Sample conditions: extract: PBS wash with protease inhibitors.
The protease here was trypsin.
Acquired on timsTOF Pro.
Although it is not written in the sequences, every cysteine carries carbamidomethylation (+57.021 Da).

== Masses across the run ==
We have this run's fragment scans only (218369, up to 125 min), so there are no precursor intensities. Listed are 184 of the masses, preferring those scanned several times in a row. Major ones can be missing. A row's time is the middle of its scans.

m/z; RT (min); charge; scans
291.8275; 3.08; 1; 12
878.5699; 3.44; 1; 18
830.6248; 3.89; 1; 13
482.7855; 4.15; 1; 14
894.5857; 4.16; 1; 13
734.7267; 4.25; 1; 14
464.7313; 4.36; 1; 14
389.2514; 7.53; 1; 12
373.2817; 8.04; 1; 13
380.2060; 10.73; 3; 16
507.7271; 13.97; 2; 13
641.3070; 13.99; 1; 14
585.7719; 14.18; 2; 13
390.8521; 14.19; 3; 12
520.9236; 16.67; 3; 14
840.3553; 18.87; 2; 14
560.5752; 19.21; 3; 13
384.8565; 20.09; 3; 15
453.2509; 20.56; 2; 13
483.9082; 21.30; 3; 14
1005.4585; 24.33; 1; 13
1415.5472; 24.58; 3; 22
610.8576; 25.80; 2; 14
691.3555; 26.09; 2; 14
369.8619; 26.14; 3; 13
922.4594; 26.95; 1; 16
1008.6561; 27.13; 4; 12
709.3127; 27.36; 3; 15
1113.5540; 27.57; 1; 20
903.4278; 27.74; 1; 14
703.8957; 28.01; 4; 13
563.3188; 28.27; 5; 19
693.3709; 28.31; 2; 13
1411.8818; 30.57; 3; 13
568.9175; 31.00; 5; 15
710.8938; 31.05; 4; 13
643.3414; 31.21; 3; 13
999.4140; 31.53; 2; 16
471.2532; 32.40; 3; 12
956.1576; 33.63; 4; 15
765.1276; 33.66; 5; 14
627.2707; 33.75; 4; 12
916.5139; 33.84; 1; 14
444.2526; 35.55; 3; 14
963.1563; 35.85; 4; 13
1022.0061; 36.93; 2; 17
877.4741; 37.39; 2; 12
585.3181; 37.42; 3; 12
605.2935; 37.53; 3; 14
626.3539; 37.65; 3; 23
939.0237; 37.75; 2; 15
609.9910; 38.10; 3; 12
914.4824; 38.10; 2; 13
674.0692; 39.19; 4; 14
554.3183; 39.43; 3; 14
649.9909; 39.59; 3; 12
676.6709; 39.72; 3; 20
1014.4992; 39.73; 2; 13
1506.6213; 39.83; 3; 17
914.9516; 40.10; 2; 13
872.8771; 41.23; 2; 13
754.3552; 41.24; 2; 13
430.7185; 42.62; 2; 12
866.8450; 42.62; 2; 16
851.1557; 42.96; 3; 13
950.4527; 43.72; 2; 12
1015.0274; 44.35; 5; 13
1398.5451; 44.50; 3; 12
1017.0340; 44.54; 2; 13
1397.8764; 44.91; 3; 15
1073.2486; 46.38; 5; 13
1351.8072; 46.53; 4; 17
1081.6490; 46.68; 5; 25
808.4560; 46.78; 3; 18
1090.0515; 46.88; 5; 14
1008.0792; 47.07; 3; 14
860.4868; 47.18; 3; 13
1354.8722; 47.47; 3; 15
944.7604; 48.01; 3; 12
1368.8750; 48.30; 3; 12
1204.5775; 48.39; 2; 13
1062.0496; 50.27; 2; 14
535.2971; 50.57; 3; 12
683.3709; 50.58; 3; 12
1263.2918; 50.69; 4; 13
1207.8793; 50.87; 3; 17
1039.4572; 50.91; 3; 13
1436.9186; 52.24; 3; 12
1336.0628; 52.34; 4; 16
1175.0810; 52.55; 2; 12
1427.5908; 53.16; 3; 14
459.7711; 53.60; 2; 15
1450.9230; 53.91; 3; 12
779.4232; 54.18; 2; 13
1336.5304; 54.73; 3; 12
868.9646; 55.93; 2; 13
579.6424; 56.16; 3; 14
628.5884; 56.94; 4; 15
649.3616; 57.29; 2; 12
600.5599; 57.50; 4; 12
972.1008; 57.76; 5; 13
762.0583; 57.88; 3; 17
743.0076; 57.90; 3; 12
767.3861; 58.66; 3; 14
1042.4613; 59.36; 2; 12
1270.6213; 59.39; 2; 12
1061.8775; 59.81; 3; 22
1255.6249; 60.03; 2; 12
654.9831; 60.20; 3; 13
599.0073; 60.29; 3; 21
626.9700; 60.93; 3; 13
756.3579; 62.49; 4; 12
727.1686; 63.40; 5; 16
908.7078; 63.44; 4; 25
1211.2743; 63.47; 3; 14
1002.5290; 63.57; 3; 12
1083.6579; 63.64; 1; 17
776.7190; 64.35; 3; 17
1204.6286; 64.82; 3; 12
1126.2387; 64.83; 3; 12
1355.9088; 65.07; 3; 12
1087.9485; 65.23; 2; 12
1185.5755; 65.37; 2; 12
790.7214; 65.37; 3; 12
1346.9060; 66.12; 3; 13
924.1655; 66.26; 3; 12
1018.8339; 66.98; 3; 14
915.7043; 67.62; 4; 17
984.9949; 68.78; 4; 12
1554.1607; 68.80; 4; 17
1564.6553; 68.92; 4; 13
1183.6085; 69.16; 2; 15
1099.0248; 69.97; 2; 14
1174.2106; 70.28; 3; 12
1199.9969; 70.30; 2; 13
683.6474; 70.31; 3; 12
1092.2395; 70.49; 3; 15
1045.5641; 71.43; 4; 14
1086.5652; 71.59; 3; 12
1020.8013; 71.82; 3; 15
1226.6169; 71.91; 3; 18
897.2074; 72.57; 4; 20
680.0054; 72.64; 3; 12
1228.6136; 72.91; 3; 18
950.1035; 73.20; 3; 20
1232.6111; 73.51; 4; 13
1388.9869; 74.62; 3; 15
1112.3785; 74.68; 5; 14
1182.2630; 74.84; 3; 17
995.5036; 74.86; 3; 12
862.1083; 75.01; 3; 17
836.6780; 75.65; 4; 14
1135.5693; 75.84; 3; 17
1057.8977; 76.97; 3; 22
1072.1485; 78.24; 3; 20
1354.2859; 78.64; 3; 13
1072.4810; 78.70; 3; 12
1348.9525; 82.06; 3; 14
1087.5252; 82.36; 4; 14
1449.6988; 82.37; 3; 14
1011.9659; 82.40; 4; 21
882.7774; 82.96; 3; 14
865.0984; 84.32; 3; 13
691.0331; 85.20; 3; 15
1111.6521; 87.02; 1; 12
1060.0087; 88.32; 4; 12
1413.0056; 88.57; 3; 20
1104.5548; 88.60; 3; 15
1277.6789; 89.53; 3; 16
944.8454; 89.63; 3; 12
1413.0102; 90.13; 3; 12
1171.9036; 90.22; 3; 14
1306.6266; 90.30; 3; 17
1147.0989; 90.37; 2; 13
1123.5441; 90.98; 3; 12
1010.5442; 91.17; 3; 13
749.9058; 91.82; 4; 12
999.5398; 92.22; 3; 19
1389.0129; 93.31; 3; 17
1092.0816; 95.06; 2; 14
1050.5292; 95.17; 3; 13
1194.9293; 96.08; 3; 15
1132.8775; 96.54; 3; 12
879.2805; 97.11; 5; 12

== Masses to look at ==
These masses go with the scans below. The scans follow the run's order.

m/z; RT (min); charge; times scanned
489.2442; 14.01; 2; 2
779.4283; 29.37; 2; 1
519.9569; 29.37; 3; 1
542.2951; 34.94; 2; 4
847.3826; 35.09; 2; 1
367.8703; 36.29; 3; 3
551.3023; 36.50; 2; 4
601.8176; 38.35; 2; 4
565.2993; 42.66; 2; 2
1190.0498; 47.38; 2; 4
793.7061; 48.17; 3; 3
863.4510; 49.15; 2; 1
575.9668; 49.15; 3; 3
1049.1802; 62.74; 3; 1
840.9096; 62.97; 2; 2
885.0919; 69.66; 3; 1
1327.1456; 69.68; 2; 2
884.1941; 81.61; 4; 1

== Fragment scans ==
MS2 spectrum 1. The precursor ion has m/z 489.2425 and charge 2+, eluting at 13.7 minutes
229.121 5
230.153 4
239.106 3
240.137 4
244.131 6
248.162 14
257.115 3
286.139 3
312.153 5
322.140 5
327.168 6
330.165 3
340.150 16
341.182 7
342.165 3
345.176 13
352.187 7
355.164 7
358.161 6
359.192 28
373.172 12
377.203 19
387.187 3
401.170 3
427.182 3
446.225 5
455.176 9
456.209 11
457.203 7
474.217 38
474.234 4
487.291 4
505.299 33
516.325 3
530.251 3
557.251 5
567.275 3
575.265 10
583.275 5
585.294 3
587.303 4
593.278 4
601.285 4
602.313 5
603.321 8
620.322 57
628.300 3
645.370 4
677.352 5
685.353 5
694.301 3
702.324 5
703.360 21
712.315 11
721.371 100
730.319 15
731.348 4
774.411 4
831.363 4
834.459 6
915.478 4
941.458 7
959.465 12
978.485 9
Likeliest peptide: (fo)-DLTDKETK
Match confidence: good, 90%
Also possible: none
Annotation:
a_2+ 229.121
y_2-H2O+ 230.153
b_2-H2O+ 239.106
int. DK 244.131
y_2+ 248.162
b_2+ 257.115
int. TDK-H2O 327.168
a_3+ 330.165
b_3-H2O+ 340.150
int. TDK 345.176
y_6-H2O++ 352.187
int. DKE-H2O 355.164
b_3+ 358.161
y_3-H2O+ 359.192
int. DKE 373.172
y_3+ 377.203
b_4-H2O+ 455.176
int. TDKE 474.217
y_4-H2O+ 487.291
y_4+ 505.299
b_5-H2O+ 583.275
b_5+ 601.285
y_5-H2O+ 602.313
y_5+ 620.322
y_6-H2O+ 703.360
b_6-H2O+ 712.315
y_6+ 721.371
b_6+ 730.319
b_7+ 831.363
y_7+ 834.459

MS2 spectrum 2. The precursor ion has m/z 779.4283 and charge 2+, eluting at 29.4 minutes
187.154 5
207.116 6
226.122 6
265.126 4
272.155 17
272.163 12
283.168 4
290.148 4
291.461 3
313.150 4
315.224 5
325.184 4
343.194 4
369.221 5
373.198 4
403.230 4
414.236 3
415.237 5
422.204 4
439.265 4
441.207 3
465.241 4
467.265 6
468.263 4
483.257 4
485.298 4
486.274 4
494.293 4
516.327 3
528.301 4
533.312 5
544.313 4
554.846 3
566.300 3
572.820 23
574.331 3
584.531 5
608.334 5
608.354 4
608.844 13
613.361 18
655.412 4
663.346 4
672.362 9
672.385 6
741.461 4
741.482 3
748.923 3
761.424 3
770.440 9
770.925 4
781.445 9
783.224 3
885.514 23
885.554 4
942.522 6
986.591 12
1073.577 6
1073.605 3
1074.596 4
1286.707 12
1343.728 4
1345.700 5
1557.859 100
Likeliest peptide: TLGAAASTGSKPILDR
Match confidence: firm, 99%
Also possible: none
Annotation:
b_3+ 272.163
y_2+ 290.148
b_4-H2O+ 325.184
b_4+ 343.194
y_3+ 403.230
b_5+ 414.236
b_6-H2O+ 467.265
y_10-H2O++ 528.301
y_11++ 572.820
y_12++ 608.334
y_5+ 613.361
y_14++ 672.362
y_6+ 741.461
p-H2O++ 770.440
p-NH3++ 770.925
y_8+ 885.514
y_10+ 1073.605
y_13+ 1286.707
y_14+ 1343.728
p+ 1557.859

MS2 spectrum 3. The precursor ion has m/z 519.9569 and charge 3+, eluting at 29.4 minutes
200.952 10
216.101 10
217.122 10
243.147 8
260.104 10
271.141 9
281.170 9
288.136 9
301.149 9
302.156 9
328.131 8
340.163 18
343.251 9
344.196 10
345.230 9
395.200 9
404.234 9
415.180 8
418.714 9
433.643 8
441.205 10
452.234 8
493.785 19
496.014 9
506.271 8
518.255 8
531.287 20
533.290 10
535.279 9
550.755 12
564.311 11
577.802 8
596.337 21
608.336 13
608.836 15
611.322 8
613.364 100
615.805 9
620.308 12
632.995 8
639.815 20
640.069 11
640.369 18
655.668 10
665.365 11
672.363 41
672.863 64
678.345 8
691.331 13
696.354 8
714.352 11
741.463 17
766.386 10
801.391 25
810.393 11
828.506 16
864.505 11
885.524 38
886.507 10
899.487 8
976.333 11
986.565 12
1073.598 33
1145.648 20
Same neutral mass as scan 2, in a different charge state and at about the same time. Shared peaks include that scan's y_5+, y_6+, y_8+, y_10+, y_12++ and y_14++.
Likeliest peptide: TLGAAASTGSKPILDR
Match confidence: firm, 99%
Also possible: none
Annotation:
int. GAAA 271.141
int. AAAS 301.149
y_9++ 493.785
y_11-NH3++ 564.311
y_5-NH3+ 596.337
y_12++ 608.336
y_12++ M+1 608.836
y_5+ 613.364
y_14++ 672.363
y_14++ M+1 672.863
y_6+ 741.463
y_7+ 828.506
y_8+ 885.524
y_9+ 986.565
y_10+ 1073.598

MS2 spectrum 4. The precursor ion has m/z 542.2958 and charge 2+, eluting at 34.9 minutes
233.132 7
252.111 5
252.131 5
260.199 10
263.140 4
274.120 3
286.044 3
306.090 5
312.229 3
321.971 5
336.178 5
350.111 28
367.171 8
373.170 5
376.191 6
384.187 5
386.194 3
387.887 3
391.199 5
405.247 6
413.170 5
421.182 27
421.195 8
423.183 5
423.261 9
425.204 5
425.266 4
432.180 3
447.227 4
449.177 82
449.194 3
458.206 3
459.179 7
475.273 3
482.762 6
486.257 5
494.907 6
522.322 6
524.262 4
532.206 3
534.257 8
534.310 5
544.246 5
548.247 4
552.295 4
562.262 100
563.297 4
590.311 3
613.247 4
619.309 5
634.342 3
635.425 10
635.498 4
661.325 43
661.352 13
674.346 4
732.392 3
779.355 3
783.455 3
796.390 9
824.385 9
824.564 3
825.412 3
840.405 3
Likeliest peptide: D(-h2o)DHVLVYLK
Match confidence: speculative, 30%
Also possible: D(-h2o)DHVIVYLK - speculative, 30%; DD(-h2o)HVLVYLK - speculative, 30%
Annotation under the best match:
y_2+ 260.199
int. VY 263.140
int. VLV 312.229
b_3+ 350.111
y_3-H2O+ 405.247
a_4+ 421.182
y_3+ 423.261
b_4+ 449.177
y_4+ 522.322
b_5-H2O+ 544.246
b_5+ 562.262
y_5+ 635.425
b_6+ 661.325
b_7+ 824.385

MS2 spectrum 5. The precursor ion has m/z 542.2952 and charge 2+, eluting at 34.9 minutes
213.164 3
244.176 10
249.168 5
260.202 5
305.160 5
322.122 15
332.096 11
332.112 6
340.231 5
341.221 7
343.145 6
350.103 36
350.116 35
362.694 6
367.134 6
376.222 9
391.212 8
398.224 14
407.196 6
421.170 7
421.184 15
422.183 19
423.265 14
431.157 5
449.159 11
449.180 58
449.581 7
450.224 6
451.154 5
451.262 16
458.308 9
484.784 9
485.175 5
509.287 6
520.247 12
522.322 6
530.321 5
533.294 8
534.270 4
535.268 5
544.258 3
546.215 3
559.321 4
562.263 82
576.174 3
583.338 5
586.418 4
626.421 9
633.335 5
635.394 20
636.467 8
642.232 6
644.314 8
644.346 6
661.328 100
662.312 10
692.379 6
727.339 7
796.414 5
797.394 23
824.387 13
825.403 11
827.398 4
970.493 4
Likeliest peptide: DD(-h2o)HVLVYLK
Match confidence: fair, 75%
Also possible: D(-h2o)DHVLVYLK - speculative, 5%; D(-h2o)DHVIVYLK - speculative, 5%
Annotation under the best match:
y_2+ 260.202
b_3-H2O+ 332.096
b_3+ 350.116
int. LVY 376.222
a_4+ 421.184
y_3+ 423.265
b_4+ 449.180
y_8++ 484.784
y_4+ 522.322
p-H2O++ 533.294
a_5+ 534.270
b_5-H2O+ 544.258
b_5+ 562.263
a_6+ 633.335
b_6+ 661.328
b_7+ 824.387

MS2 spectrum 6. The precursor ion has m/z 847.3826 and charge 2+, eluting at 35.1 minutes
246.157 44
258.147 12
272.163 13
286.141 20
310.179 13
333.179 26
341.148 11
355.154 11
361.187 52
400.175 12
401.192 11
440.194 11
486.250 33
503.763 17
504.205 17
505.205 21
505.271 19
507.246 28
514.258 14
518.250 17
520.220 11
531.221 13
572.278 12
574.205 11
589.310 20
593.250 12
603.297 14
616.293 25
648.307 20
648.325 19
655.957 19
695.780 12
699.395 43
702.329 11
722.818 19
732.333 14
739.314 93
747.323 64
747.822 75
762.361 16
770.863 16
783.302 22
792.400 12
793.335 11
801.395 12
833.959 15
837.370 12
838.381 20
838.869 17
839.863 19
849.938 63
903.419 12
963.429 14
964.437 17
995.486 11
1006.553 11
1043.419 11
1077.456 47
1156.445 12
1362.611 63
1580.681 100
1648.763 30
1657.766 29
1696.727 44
Likeliest peptide: ISMN(deam)GINNSNGMVDAR
Match confidence: firm, 98%
Also possible: none
Annotation:
y_2+ 246.157
int. N(deam)GI 286.141
y_3+ 361.187
b_5+ 504.205
y_6+ 648.307
y_14++ 747.323
y_14++ M+1 747.822
y_7+ 762.361
p-H2O++ 838.381
p-NH3++ 838.869
y_9+ 963.429
y_10+ 1077.456
y_13+ 1362.611
y_15+ 1580.681

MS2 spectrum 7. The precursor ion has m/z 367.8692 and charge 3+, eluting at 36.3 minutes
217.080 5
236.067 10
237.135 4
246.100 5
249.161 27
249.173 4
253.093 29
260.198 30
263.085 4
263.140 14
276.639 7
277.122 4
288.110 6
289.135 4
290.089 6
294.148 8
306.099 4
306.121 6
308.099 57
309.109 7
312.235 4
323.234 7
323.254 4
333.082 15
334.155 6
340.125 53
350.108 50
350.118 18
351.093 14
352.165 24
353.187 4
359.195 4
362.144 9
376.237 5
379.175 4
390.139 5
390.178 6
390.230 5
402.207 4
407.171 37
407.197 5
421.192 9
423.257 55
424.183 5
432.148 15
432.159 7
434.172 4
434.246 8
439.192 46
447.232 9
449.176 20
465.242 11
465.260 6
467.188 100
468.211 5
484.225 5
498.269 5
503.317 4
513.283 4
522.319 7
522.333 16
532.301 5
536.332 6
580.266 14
Likeliest peptide: DDHVLVYLK
Match confidence: tentative, 45%
Also possible: DDHVIVYLK - tentative, 45%
Mass alone cannot separate the I and L versions.
Annotation under the best match:
y_2+ 260.198
a_3+ 340.125
b_3-H2O+ 350.108
y_3+ 423.257
a_4+ 439.192
b_4-H2O+ 449.176
int. DHVL 465.242
b_4+ 467.188
y_4+ 522.333
b_5+ 580.266

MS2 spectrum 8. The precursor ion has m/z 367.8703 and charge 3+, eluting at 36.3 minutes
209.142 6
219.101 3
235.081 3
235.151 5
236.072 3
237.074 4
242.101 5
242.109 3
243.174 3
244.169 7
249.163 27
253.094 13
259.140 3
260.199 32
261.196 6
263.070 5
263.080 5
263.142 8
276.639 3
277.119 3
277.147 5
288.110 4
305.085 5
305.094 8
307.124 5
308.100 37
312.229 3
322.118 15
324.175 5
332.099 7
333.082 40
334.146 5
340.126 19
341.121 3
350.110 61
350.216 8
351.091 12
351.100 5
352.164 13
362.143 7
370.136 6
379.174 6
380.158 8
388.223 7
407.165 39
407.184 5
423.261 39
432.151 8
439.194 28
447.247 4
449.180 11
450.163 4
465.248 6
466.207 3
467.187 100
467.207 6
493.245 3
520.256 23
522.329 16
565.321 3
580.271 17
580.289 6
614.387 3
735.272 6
Likeliest peptide: DDHVLVYLK
Match confidence: tentative, 45%
Also possible: DDHVIVYLK - tentative, 45%
Mass alone cannot separate the I and L versions.
Annotation under the best match:
y_2-NH3+ 243.174
y_2+ 260.199
int. VLV 312.229
a_3+ 340.126
b_3-H2O+ 350.110
int. HVL 350.216
int. DHV 352.164
y_3+ 423.261
a_4+ 439.194
b_4-H2O+ 449.180
int. DHVL 465.248
b_4+ 467.187
y_4+ 522.329
b_5+ 580.271

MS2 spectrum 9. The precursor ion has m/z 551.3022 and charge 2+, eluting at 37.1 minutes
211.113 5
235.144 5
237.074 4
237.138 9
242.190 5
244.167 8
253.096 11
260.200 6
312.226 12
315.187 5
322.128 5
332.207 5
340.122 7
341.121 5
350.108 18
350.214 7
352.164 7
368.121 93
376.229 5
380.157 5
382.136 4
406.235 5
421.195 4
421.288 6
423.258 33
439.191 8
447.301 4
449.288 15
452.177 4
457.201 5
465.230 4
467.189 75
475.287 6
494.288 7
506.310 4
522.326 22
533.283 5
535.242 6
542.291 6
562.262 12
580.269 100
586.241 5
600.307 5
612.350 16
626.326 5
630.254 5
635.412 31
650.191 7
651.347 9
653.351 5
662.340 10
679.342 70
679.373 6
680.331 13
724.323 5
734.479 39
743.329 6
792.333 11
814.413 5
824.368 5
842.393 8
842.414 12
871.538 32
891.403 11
Likeliest peptide: DDHVLVYLK
Match confidence: tentative, 50%
Also possible: DDHVIVYLK - tentative, 50%
Mass alone cannot separate the I and L versions.
Annotation under the best match:
y_2+ 260.200
int. VLV 312.226
a_3+ 340.122
b_3-H2O+ 350.108
int. DHV 352.164
b_3+ 368.121
y_3-NH3+ 406.235
y_3+ 423.258
a_4+ 439.191
int. HVLV 449.288
b_4+ 467.189
y_4+ 522.326
p-H2O++ 542.291
b_5-H2O+ 562.262
b_5+ 580.269
y_5+ 635.412
a_6+ 651.347
b_6+ 679.342
y_6+ 734.479
a_7+ 814.413
b_7+ 842.414
y_7+ 871.538

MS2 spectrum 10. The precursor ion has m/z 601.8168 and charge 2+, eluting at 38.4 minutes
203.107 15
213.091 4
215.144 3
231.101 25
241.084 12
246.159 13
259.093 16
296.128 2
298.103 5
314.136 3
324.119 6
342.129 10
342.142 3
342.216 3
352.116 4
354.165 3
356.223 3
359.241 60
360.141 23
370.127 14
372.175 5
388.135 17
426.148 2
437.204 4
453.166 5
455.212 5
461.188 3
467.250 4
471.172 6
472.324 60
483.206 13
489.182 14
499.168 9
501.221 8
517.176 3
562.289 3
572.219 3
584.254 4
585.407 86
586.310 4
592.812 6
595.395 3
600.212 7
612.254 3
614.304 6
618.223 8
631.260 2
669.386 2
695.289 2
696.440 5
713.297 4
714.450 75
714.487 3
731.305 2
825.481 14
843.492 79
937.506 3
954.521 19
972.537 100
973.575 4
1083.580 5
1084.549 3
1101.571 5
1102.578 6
Likeliest peptide: TEEEELILAR
Match confidence: firm, 99%
Also possible: none
Annotation:
a_2+ 203.107
b_2-H2O+ 213.091
b_2+ 231.101
y_2+ 246.159
int. EE 259.093
b_3-H2O+ 342.129
y_3-NH3+ 342.216
int. EEL-H2O 354.165
y_3+ 359.241
b_3+ 360.141
int. EEE-H2O 370.127
int. EEL 372.175
int. EEE 388.135
a_4+ 461.188
b_4-H2O+ 471.172
y_4+ 472.324
b_4+ 489.182
int. EEEL 501.221
int. EEEE 517.176
y_5+ 585.407
p-H2O++ 592.812
b_5-H2O+ 600.212
b_5+ 618.223
y_6-H2O+ 696.440
b_6-H2O+ 713.297
y_6+ 714.450
b_6+ 731.305
y_7-H2O+ 825.481
y_7+ 843.492
y_8-H2O+ 954.521
y_8+ 972.537
y_9-H2O+ 1083.580
y_9-NH3+ 1084.549
y_9+ 1101.571
y_9+ M+1 1102.578

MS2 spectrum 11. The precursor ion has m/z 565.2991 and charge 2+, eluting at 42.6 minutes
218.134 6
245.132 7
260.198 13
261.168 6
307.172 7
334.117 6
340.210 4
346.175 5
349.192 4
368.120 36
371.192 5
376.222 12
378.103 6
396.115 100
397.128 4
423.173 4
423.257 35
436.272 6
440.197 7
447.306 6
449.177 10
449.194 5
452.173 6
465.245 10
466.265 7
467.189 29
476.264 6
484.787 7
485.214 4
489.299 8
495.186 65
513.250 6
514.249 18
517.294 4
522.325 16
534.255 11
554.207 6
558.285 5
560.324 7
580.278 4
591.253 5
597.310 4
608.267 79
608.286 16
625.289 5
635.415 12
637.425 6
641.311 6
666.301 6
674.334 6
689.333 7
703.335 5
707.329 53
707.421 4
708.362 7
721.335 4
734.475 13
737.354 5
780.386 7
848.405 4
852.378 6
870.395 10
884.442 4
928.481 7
Likeliest peptide: (fo)-DDHVLVYLK
Match confidence: tentative, 45%
Also possible: (fo)-DDHVIVYLK - tentative, 45%
Mass alone cannot separate the I and L versions.
Annotation under the best match:
y_2+ 260.198
a_3+ 368.120
int. LVY 376.222
b_3-H2O+ 378.103
b_3+ 396.115
y_3+ 423.257
y_7++ 436.272
int. DHVL 465.245
a_4+ 467.189
y_8-H2O++ 484.787
b_4+ 495.186
y_4+ 522.325
b_5+ 608.267
y_5+ 635.415
b_6-H2O+ 689.333
b_6+ 707.329
y_6+ 734.475
b_7-H2O+ 852.378
b_7+ 870.395

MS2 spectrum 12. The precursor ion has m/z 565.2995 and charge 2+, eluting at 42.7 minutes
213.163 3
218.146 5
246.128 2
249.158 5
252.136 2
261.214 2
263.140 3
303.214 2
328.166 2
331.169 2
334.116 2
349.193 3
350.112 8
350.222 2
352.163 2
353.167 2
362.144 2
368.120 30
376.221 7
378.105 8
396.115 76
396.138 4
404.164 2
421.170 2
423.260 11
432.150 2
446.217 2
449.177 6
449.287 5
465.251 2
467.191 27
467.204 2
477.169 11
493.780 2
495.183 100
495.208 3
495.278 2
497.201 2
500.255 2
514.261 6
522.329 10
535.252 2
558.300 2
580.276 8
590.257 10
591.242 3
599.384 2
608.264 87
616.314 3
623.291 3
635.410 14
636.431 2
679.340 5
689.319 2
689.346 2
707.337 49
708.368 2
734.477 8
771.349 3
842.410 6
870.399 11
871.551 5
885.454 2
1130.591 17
Likeliest peptide: (fo)-DDHVLVYLK
Match confidence: tentative, 45%
Also possible: (fo)-DDHVIVYLK - tentative, 45%
Mass alone cannot separate the I and L versions.
Annotation under the best match:
int. VY 263.140
int. DHV 352.163
a_3+ 368.120
int. LVY 376.221
b_3-H2O+ 378.105
b_3+ 396.115
y_3+ 423.260
int. HVLV 449.287
a_4+ 467.191
b_4-H2O+ 477.169
y_8++ 493.780
b_4+ 495.183
y_4+ 522.329
a_5+ 580.276
b_5-H2O+ 590.257
b_5+ 608.264
y_5+ 635.410
a_6+ 679.340
b_6-H2O+ 689.319
b_6+ 707.337
y_6+ 734.477
a_7+ 842.410
b_7+ 870.399
y_7+ 871.551

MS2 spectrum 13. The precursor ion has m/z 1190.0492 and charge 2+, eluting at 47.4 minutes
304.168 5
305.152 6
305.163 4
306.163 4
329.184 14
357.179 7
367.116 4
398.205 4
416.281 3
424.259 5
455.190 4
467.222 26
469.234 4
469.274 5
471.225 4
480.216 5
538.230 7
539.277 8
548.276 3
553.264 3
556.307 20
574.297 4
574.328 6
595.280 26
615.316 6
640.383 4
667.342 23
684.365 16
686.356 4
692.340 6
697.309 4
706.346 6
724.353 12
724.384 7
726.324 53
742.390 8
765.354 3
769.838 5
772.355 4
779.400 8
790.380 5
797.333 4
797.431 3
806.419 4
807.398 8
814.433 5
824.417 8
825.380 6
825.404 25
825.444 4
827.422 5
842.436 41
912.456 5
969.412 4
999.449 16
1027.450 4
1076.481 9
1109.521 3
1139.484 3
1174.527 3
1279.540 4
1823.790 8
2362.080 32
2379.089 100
Likeliest peptide: INTLNQGTPYDYSSVMQYER
Match confidence: firm, 99%
Also possible: none
Annotation:
b_3+ 329.184
b_4-H2O+ 424.259
y_3+ 467.222
b_5-NH3+ 539.277
b_5+ 556.307
y_4+ 595.280
b_6-NH3+ 667.342
b_6+ 684.365
b_7-NH3+ 724.353
y_5+ 726.324
a_8+ 814.433
b_8-H2O+ 824.417
y_6+ 825.404
b_8+ 842.436
y_16++ 969.412
y_8+ 999.449
y_18++ 1076.481
y_15+ 1823.790
p+ 2379.089

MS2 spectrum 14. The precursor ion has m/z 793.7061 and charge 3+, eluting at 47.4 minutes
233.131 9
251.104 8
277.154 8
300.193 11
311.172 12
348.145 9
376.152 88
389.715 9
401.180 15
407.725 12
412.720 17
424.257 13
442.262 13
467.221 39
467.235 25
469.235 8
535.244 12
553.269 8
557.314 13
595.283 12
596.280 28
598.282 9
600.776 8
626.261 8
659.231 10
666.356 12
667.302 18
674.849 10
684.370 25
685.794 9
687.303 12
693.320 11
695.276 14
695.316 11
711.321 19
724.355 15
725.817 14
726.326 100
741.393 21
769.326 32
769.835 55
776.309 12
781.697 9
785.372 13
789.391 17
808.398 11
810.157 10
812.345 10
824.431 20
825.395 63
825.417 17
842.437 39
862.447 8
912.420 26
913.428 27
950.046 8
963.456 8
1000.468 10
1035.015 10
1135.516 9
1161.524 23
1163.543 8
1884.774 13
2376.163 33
The same neutral mass as scan 13, at another charge and at about the same time. Shared peaks include scan 13's b_6+, b_8+, y_3+, y_4+, y_5+ and y_6+.
Likeliest peptide: INTLNQGTPYDYSSVMQYER
Match confidence: good, 90%
Also possible: none
Annotation:
b_3-H2O+ 311.172
int. PYD 376.152
int. NQGT 401.180
b_4-H2O+ 424.257
b_4+ 442.262
y_3+ 467.221
y_4+ 595.283
b_6-H2O+ 666.356
b_6+ 684.370
b_7-NH3+ 724.355
y_5+ 726.326
b_7+ 741.393
y_12++ 769.326
b_8-H2O+ 824.431
y_6+ 825.395
b_8-NH3+ 825.417
b_8+ 842.437
y_7+ 912.420
y_7+ M+1 913.428

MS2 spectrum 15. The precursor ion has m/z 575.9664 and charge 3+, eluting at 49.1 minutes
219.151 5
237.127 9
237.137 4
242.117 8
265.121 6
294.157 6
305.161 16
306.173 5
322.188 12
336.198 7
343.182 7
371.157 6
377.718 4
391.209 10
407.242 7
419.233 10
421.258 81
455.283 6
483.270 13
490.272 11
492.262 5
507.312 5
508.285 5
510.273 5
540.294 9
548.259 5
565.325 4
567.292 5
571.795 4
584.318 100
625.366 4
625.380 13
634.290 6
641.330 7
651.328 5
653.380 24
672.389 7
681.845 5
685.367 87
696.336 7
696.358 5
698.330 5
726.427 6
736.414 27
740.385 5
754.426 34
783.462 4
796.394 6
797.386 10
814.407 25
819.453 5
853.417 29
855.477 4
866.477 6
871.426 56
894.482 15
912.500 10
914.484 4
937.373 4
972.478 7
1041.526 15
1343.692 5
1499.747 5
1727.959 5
Likeliest peptide: none found

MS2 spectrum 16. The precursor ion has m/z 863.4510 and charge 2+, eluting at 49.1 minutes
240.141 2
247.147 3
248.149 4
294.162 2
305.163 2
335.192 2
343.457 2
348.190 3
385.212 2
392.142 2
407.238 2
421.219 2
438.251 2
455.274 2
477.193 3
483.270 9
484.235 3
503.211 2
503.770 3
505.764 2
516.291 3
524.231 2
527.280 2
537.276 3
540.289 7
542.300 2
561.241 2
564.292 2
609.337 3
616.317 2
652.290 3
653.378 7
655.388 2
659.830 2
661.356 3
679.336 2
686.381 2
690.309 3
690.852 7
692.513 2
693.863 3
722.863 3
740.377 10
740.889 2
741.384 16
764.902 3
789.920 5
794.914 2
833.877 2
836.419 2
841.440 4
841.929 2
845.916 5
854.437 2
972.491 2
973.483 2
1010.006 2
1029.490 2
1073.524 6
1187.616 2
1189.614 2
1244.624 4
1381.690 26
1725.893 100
Likeliest peptide: FVVHGLTTGE(me)SYVFR
Match confidence: fair, 80%
Also possible: none
Annotation:
b_2+ 247.147
y_2-NH3+ 305.163
a_4+ 455.274
b_4+ 483.270
y_9++ 537.276
b_5+ 540.289
b_6+ 653.378
y_12++ 690.852
b_13-H2O++ 693.863
y_13++ 740.377
y_14++ 789.920
p-H2O++ 854.437
y_8+ 972.491
y_9+ 1073.524
p+ 1725.893

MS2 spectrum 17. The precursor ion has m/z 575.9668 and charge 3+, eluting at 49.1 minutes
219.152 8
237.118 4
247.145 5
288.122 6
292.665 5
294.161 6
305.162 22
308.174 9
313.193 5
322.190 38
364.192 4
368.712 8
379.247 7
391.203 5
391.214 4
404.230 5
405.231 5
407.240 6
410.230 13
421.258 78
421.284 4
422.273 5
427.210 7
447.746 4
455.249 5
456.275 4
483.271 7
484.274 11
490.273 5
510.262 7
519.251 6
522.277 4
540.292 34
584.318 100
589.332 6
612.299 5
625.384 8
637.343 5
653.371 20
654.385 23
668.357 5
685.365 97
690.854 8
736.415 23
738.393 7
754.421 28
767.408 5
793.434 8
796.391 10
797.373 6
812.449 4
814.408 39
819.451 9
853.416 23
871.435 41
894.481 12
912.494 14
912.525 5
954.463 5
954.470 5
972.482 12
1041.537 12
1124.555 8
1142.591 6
Likeliest peptide: unknown

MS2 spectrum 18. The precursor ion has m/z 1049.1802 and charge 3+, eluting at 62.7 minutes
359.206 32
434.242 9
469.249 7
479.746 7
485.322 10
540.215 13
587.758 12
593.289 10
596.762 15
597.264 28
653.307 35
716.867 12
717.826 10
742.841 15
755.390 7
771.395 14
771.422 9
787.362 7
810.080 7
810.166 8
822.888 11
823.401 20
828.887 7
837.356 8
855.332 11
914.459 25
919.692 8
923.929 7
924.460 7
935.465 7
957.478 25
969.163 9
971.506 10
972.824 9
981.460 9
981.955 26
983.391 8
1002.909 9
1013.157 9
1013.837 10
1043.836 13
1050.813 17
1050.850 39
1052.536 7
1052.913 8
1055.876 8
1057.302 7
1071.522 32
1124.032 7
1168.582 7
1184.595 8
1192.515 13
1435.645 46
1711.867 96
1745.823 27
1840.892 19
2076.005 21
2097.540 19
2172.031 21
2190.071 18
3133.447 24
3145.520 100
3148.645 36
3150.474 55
Likeliest peptide: MQHMNPDPQIIEPITTDINPECLVSPR
Match confidence: good, 90%
Also possible: none
Annotation:
y_3+ 359.206
b_9++ 540.215
b_10-H2O++ 587.758
b_10++ 596.762
b_11++ 653.307
b_12++ 717.826
y_13-NH3++ 742.841
b_14++ 822.888
b_16++ 923.929
y_8+ 957.478
b_17++ 981.460
y_9+ 1071.522
y_10+ 1184.595
b_10+ 1192.515
y_15+ 1711.867
b_15+ 1745.823
y_16+ 1840.892
b_19-NH3+ 2172.031

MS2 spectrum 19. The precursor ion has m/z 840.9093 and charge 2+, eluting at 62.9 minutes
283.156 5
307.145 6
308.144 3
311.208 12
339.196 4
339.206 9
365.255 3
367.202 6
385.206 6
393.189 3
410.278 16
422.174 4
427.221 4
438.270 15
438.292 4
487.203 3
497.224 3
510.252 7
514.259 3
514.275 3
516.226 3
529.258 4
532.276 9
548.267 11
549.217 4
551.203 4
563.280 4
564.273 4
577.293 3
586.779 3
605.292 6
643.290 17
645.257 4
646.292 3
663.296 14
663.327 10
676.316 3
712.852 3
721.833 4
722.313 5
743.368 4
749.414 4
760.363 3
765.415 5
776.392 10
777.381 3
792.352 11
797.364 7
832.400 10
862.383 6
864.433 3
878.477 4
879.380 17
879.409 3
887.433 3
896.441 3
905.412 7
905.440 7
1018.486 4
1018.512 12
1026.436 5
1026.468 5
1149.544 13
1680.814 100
Likeliest peptide: (fo)-IDKFMLELDGTENK
Match confidence: fair, 80%
Also possible: none
Annotation:
b_3-H2O+ 367.202
b_3+ 385.206
b_4-H2O+ 514.259
b_4+ 532.276
y_5+ 548.267
b_10-H2O++ 586.779
b_5-NH3+ 646.292
y_6+ 663.296
b_5+ 663.327
y_12++ 712.852
b_6+ 776.392
p-NH3++ 832.400
b_7-H2O+ 887.433
y_8+ 905.412
b_7+ 905.440
b_8+ 1018.512
y_10+ 1149.544
p+ 1680.814

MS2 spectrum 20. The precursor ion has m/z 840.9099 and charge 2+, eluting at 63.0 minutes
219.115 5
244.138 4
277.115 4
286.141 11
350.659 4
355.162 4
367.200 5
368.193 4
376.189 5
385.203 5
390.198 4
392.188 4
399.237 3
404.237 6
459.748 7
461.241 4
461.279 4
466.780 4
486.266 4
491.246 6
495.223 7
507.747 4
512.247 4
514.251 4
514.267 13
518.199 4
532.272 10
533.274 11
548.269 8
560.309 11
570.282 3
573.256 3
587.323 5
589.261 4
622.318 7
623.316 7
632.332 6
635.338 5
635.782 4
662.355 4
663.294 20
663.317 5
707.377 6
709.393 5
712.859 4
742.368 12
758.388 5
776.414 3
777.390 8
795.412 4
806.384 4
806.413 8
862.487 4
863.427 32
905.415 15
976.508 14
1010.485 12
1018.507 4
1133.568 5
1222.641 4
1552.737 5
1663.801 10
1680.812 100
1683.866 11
Likeliest peptide: (fo)-IDKFMLELDGTENK
Match confidence: fair, 80%
Also possible: none
Annotation:
int. LDG 286.141
b_3-H2O+ 367.200
b_3+ 385.203
y_3+ 390.198
y_4+ 491.246
b_4-H2O+ 514.267
b_4+ 532.272
y_5+ 548.269
y_6+ 663.294
b_5+ 663.317
y_12++ 712.859
b_6-H2O+ 758.388
b_6+ 776.414
y_8+ 905.415
y_9+ 1018.507
b_9+ 1133.568
p+ 1680.812

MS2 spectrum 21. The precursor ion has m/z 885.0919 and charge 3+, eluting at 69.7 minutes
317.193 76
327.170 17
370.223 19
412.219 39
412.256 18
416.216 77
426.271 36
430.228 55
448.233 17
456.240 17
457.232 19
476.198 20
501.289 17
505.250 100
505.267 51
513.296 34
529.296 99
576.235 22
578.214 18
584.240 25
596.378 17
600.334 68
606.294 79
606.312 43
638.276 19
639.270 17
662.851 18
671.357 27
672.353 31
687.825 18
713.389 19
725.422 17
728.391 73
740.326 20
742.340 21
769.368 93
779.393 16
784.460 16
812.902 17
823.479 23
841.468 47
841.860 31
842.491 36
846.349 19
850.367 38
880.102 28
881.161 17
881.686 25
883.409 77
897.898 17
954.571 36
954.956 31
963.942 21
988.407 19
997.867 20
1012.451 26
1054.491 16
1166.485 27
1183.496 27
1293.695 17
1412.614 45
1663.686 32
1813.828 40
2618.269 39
Likeliest peptide: AVSSAIAQLLSEATQGNENYTGMAAR
Match confidence: firm, 99%
Also possible: none
Annotation:
y_3+ 317.193
b_4-H2O+ 327.170
b_5+ 416.216
int. IAQL 426.271
y_4+ 448.233
y_5+ 505.250
b_6+ 529.296
b_7+ 600.334
y_6+ 606.294
b_8+ 728.391
y_14++ 742.340
y_7+ 769.368
b_9-H2O+ 823.479
b_9+ 841.468
y_16-NH3++ 841.860
y_16++ 850.367
y_8+ 883.409
y_17-H2O++ 897.898
b_10+ 954.571
y_18-NH3++ 954.956
y_9+ 1012.451
y_20-NH3++ 1054.491
y_11-NH3+ 1166.485
y_11+ 1183.496
y_13+ 1412.614

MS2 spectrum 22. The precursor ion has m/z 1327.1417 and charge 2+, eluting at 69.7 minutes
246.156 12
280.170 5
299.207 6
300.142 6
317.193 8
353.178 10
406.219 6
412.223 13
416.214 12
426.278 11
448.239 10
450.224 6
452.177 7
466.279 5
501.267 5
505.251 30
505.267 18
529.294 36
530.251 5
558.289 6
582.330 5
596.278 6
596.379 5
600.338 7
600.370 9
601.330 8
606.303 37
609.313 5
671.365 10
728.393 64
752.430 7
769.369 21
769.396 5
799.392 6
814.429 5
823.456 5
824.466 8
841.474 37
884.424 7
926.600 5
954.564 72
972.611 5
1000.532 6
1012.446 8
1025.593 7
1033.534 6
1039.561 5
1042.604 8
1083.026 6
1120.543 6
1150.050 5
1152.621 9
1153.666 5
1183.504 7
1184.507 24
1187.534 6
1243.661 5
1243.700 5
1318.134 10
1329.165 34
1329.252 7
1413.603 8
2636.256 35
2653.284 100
Same neutral mass as scan 21, in a different charge state and at about the same time. The peaks in common include that scan's b_10+, y_3+, y_4+, y_5+, y_6+, y_7+, y_9+ and y_11+.
Likeliest peptide: AVSSAIAQLLSEATQGNENYTGMAAR
Match confidence: firm, 99%
Also possible: none
Annotation:
y_2+ 246.156
y_3+ 317.193
b_5+ 416.214
y_4+ 448.239
y_5+ 505.251
b_6+ 529.294
b_7-H2O+ 582.330
b_7+ 600.338
y_6+ 606.303
b_8+ 728.393
y_7+ 769.369
b_9-H2O+ 823.456
b_9-NH3+ 824.466
b_9+ 841.474
b_10+ 954.564
y_9+ 1012.446
b_12-H2O+ 1152.621
y_11+ 1183.504
p-H2O++ 1318.134
p+ 2653.284

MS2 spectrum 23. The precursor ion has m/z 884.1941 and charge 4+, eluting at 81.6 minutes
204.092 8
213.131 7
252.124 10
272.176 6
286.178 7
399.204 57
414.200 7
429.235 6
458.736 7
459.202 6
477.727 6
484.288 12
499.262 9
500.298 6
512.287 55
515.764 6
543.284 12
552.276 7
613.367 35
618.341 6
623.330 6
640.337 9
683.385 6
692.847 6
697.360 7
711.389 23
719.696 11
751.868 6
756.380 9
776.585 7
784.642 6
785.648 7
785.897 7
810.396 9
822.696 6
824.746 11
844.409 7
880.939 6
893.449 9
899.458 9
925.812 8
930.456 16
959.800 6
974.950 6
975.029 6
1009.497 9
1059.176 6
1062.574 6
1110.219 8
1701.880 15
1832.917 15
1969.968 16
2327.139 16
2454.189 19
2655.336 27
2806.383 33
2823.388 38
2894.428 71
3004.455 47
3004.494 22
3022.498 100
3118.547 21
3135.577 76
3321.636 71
Likeliest peptide: (ac)-AVWIQAQQLQGDALHQMQSLYGQHFPIEVR
Match confidence: good, 90%
Also possible: none
Annotation:
b_3+ 399.204
int. LQGD 414.200
a_4+ 484.288
b_4+ 512.287
y_5+ 613.367
y_10++ 623.330
b_5+ 640.337
a_6+ 683.385
b_6+ 711.389
y_14-NH3++ 844.409
b_9-H2O+ 1062.574
b_15+ 1701.880
y_15+ 1832.917
y_16+ 1969.968
y_21+ 2454.189
y_24-NH3+ 2806.383
y_24+ 2823.388
y_25+ 2894.428
y_26-H2O+ 3004.494
y_26+ 3022.498
y_27-NH3+ 3118.547
y_27+ 3135.577
y_28+ 3321.636

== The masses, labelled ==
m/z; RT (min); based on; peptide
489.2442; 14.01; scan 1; (fo)-DLTDKETK
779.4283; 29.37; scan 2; TLGAAASTGSKPILDR
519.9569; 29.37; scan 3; TLGAAASTGSKPILDR
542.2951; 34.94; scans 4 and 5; DD(-h2o)HVLVYLK (site uncertain)
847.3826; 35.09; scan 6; ISMN(deam)GINNSNGMVDAR
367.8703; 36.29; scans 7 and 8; DDHVLVYLK (I or L uncertain)
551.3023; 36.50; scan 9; DDHVLVYLK (I or L uncertain)
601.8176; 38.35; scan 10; TEEEELILAR
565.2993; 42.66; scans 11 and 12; (fo)-DDHVLVYLK (I or L uncertain)
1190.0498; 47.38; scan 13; INTLNQGTPYDYSSVMQYER
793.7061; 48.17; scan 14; INTLNQGTPYDYSSVMQYER
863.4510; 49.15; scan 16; FVVHGLTTGE(me)SYVFR (uncertain)
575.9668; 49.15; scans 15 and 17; unknown
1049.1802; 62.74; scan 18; MQHMNPDPQIIEPITTDINPECLVSPR
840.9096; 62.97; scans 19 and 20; (fo)-IDKFMLELDGTENK (uncertain)
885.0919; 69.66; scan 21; AVSSAIAQLLSEATQGNENYTGMAAR
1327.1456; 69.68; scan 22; AVSSAIAQLLSEATQGNENYTGMAAR
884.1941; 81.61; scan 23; (ac)-AVWIQAQQLQGDALHQMQSLYGQHFPIEVR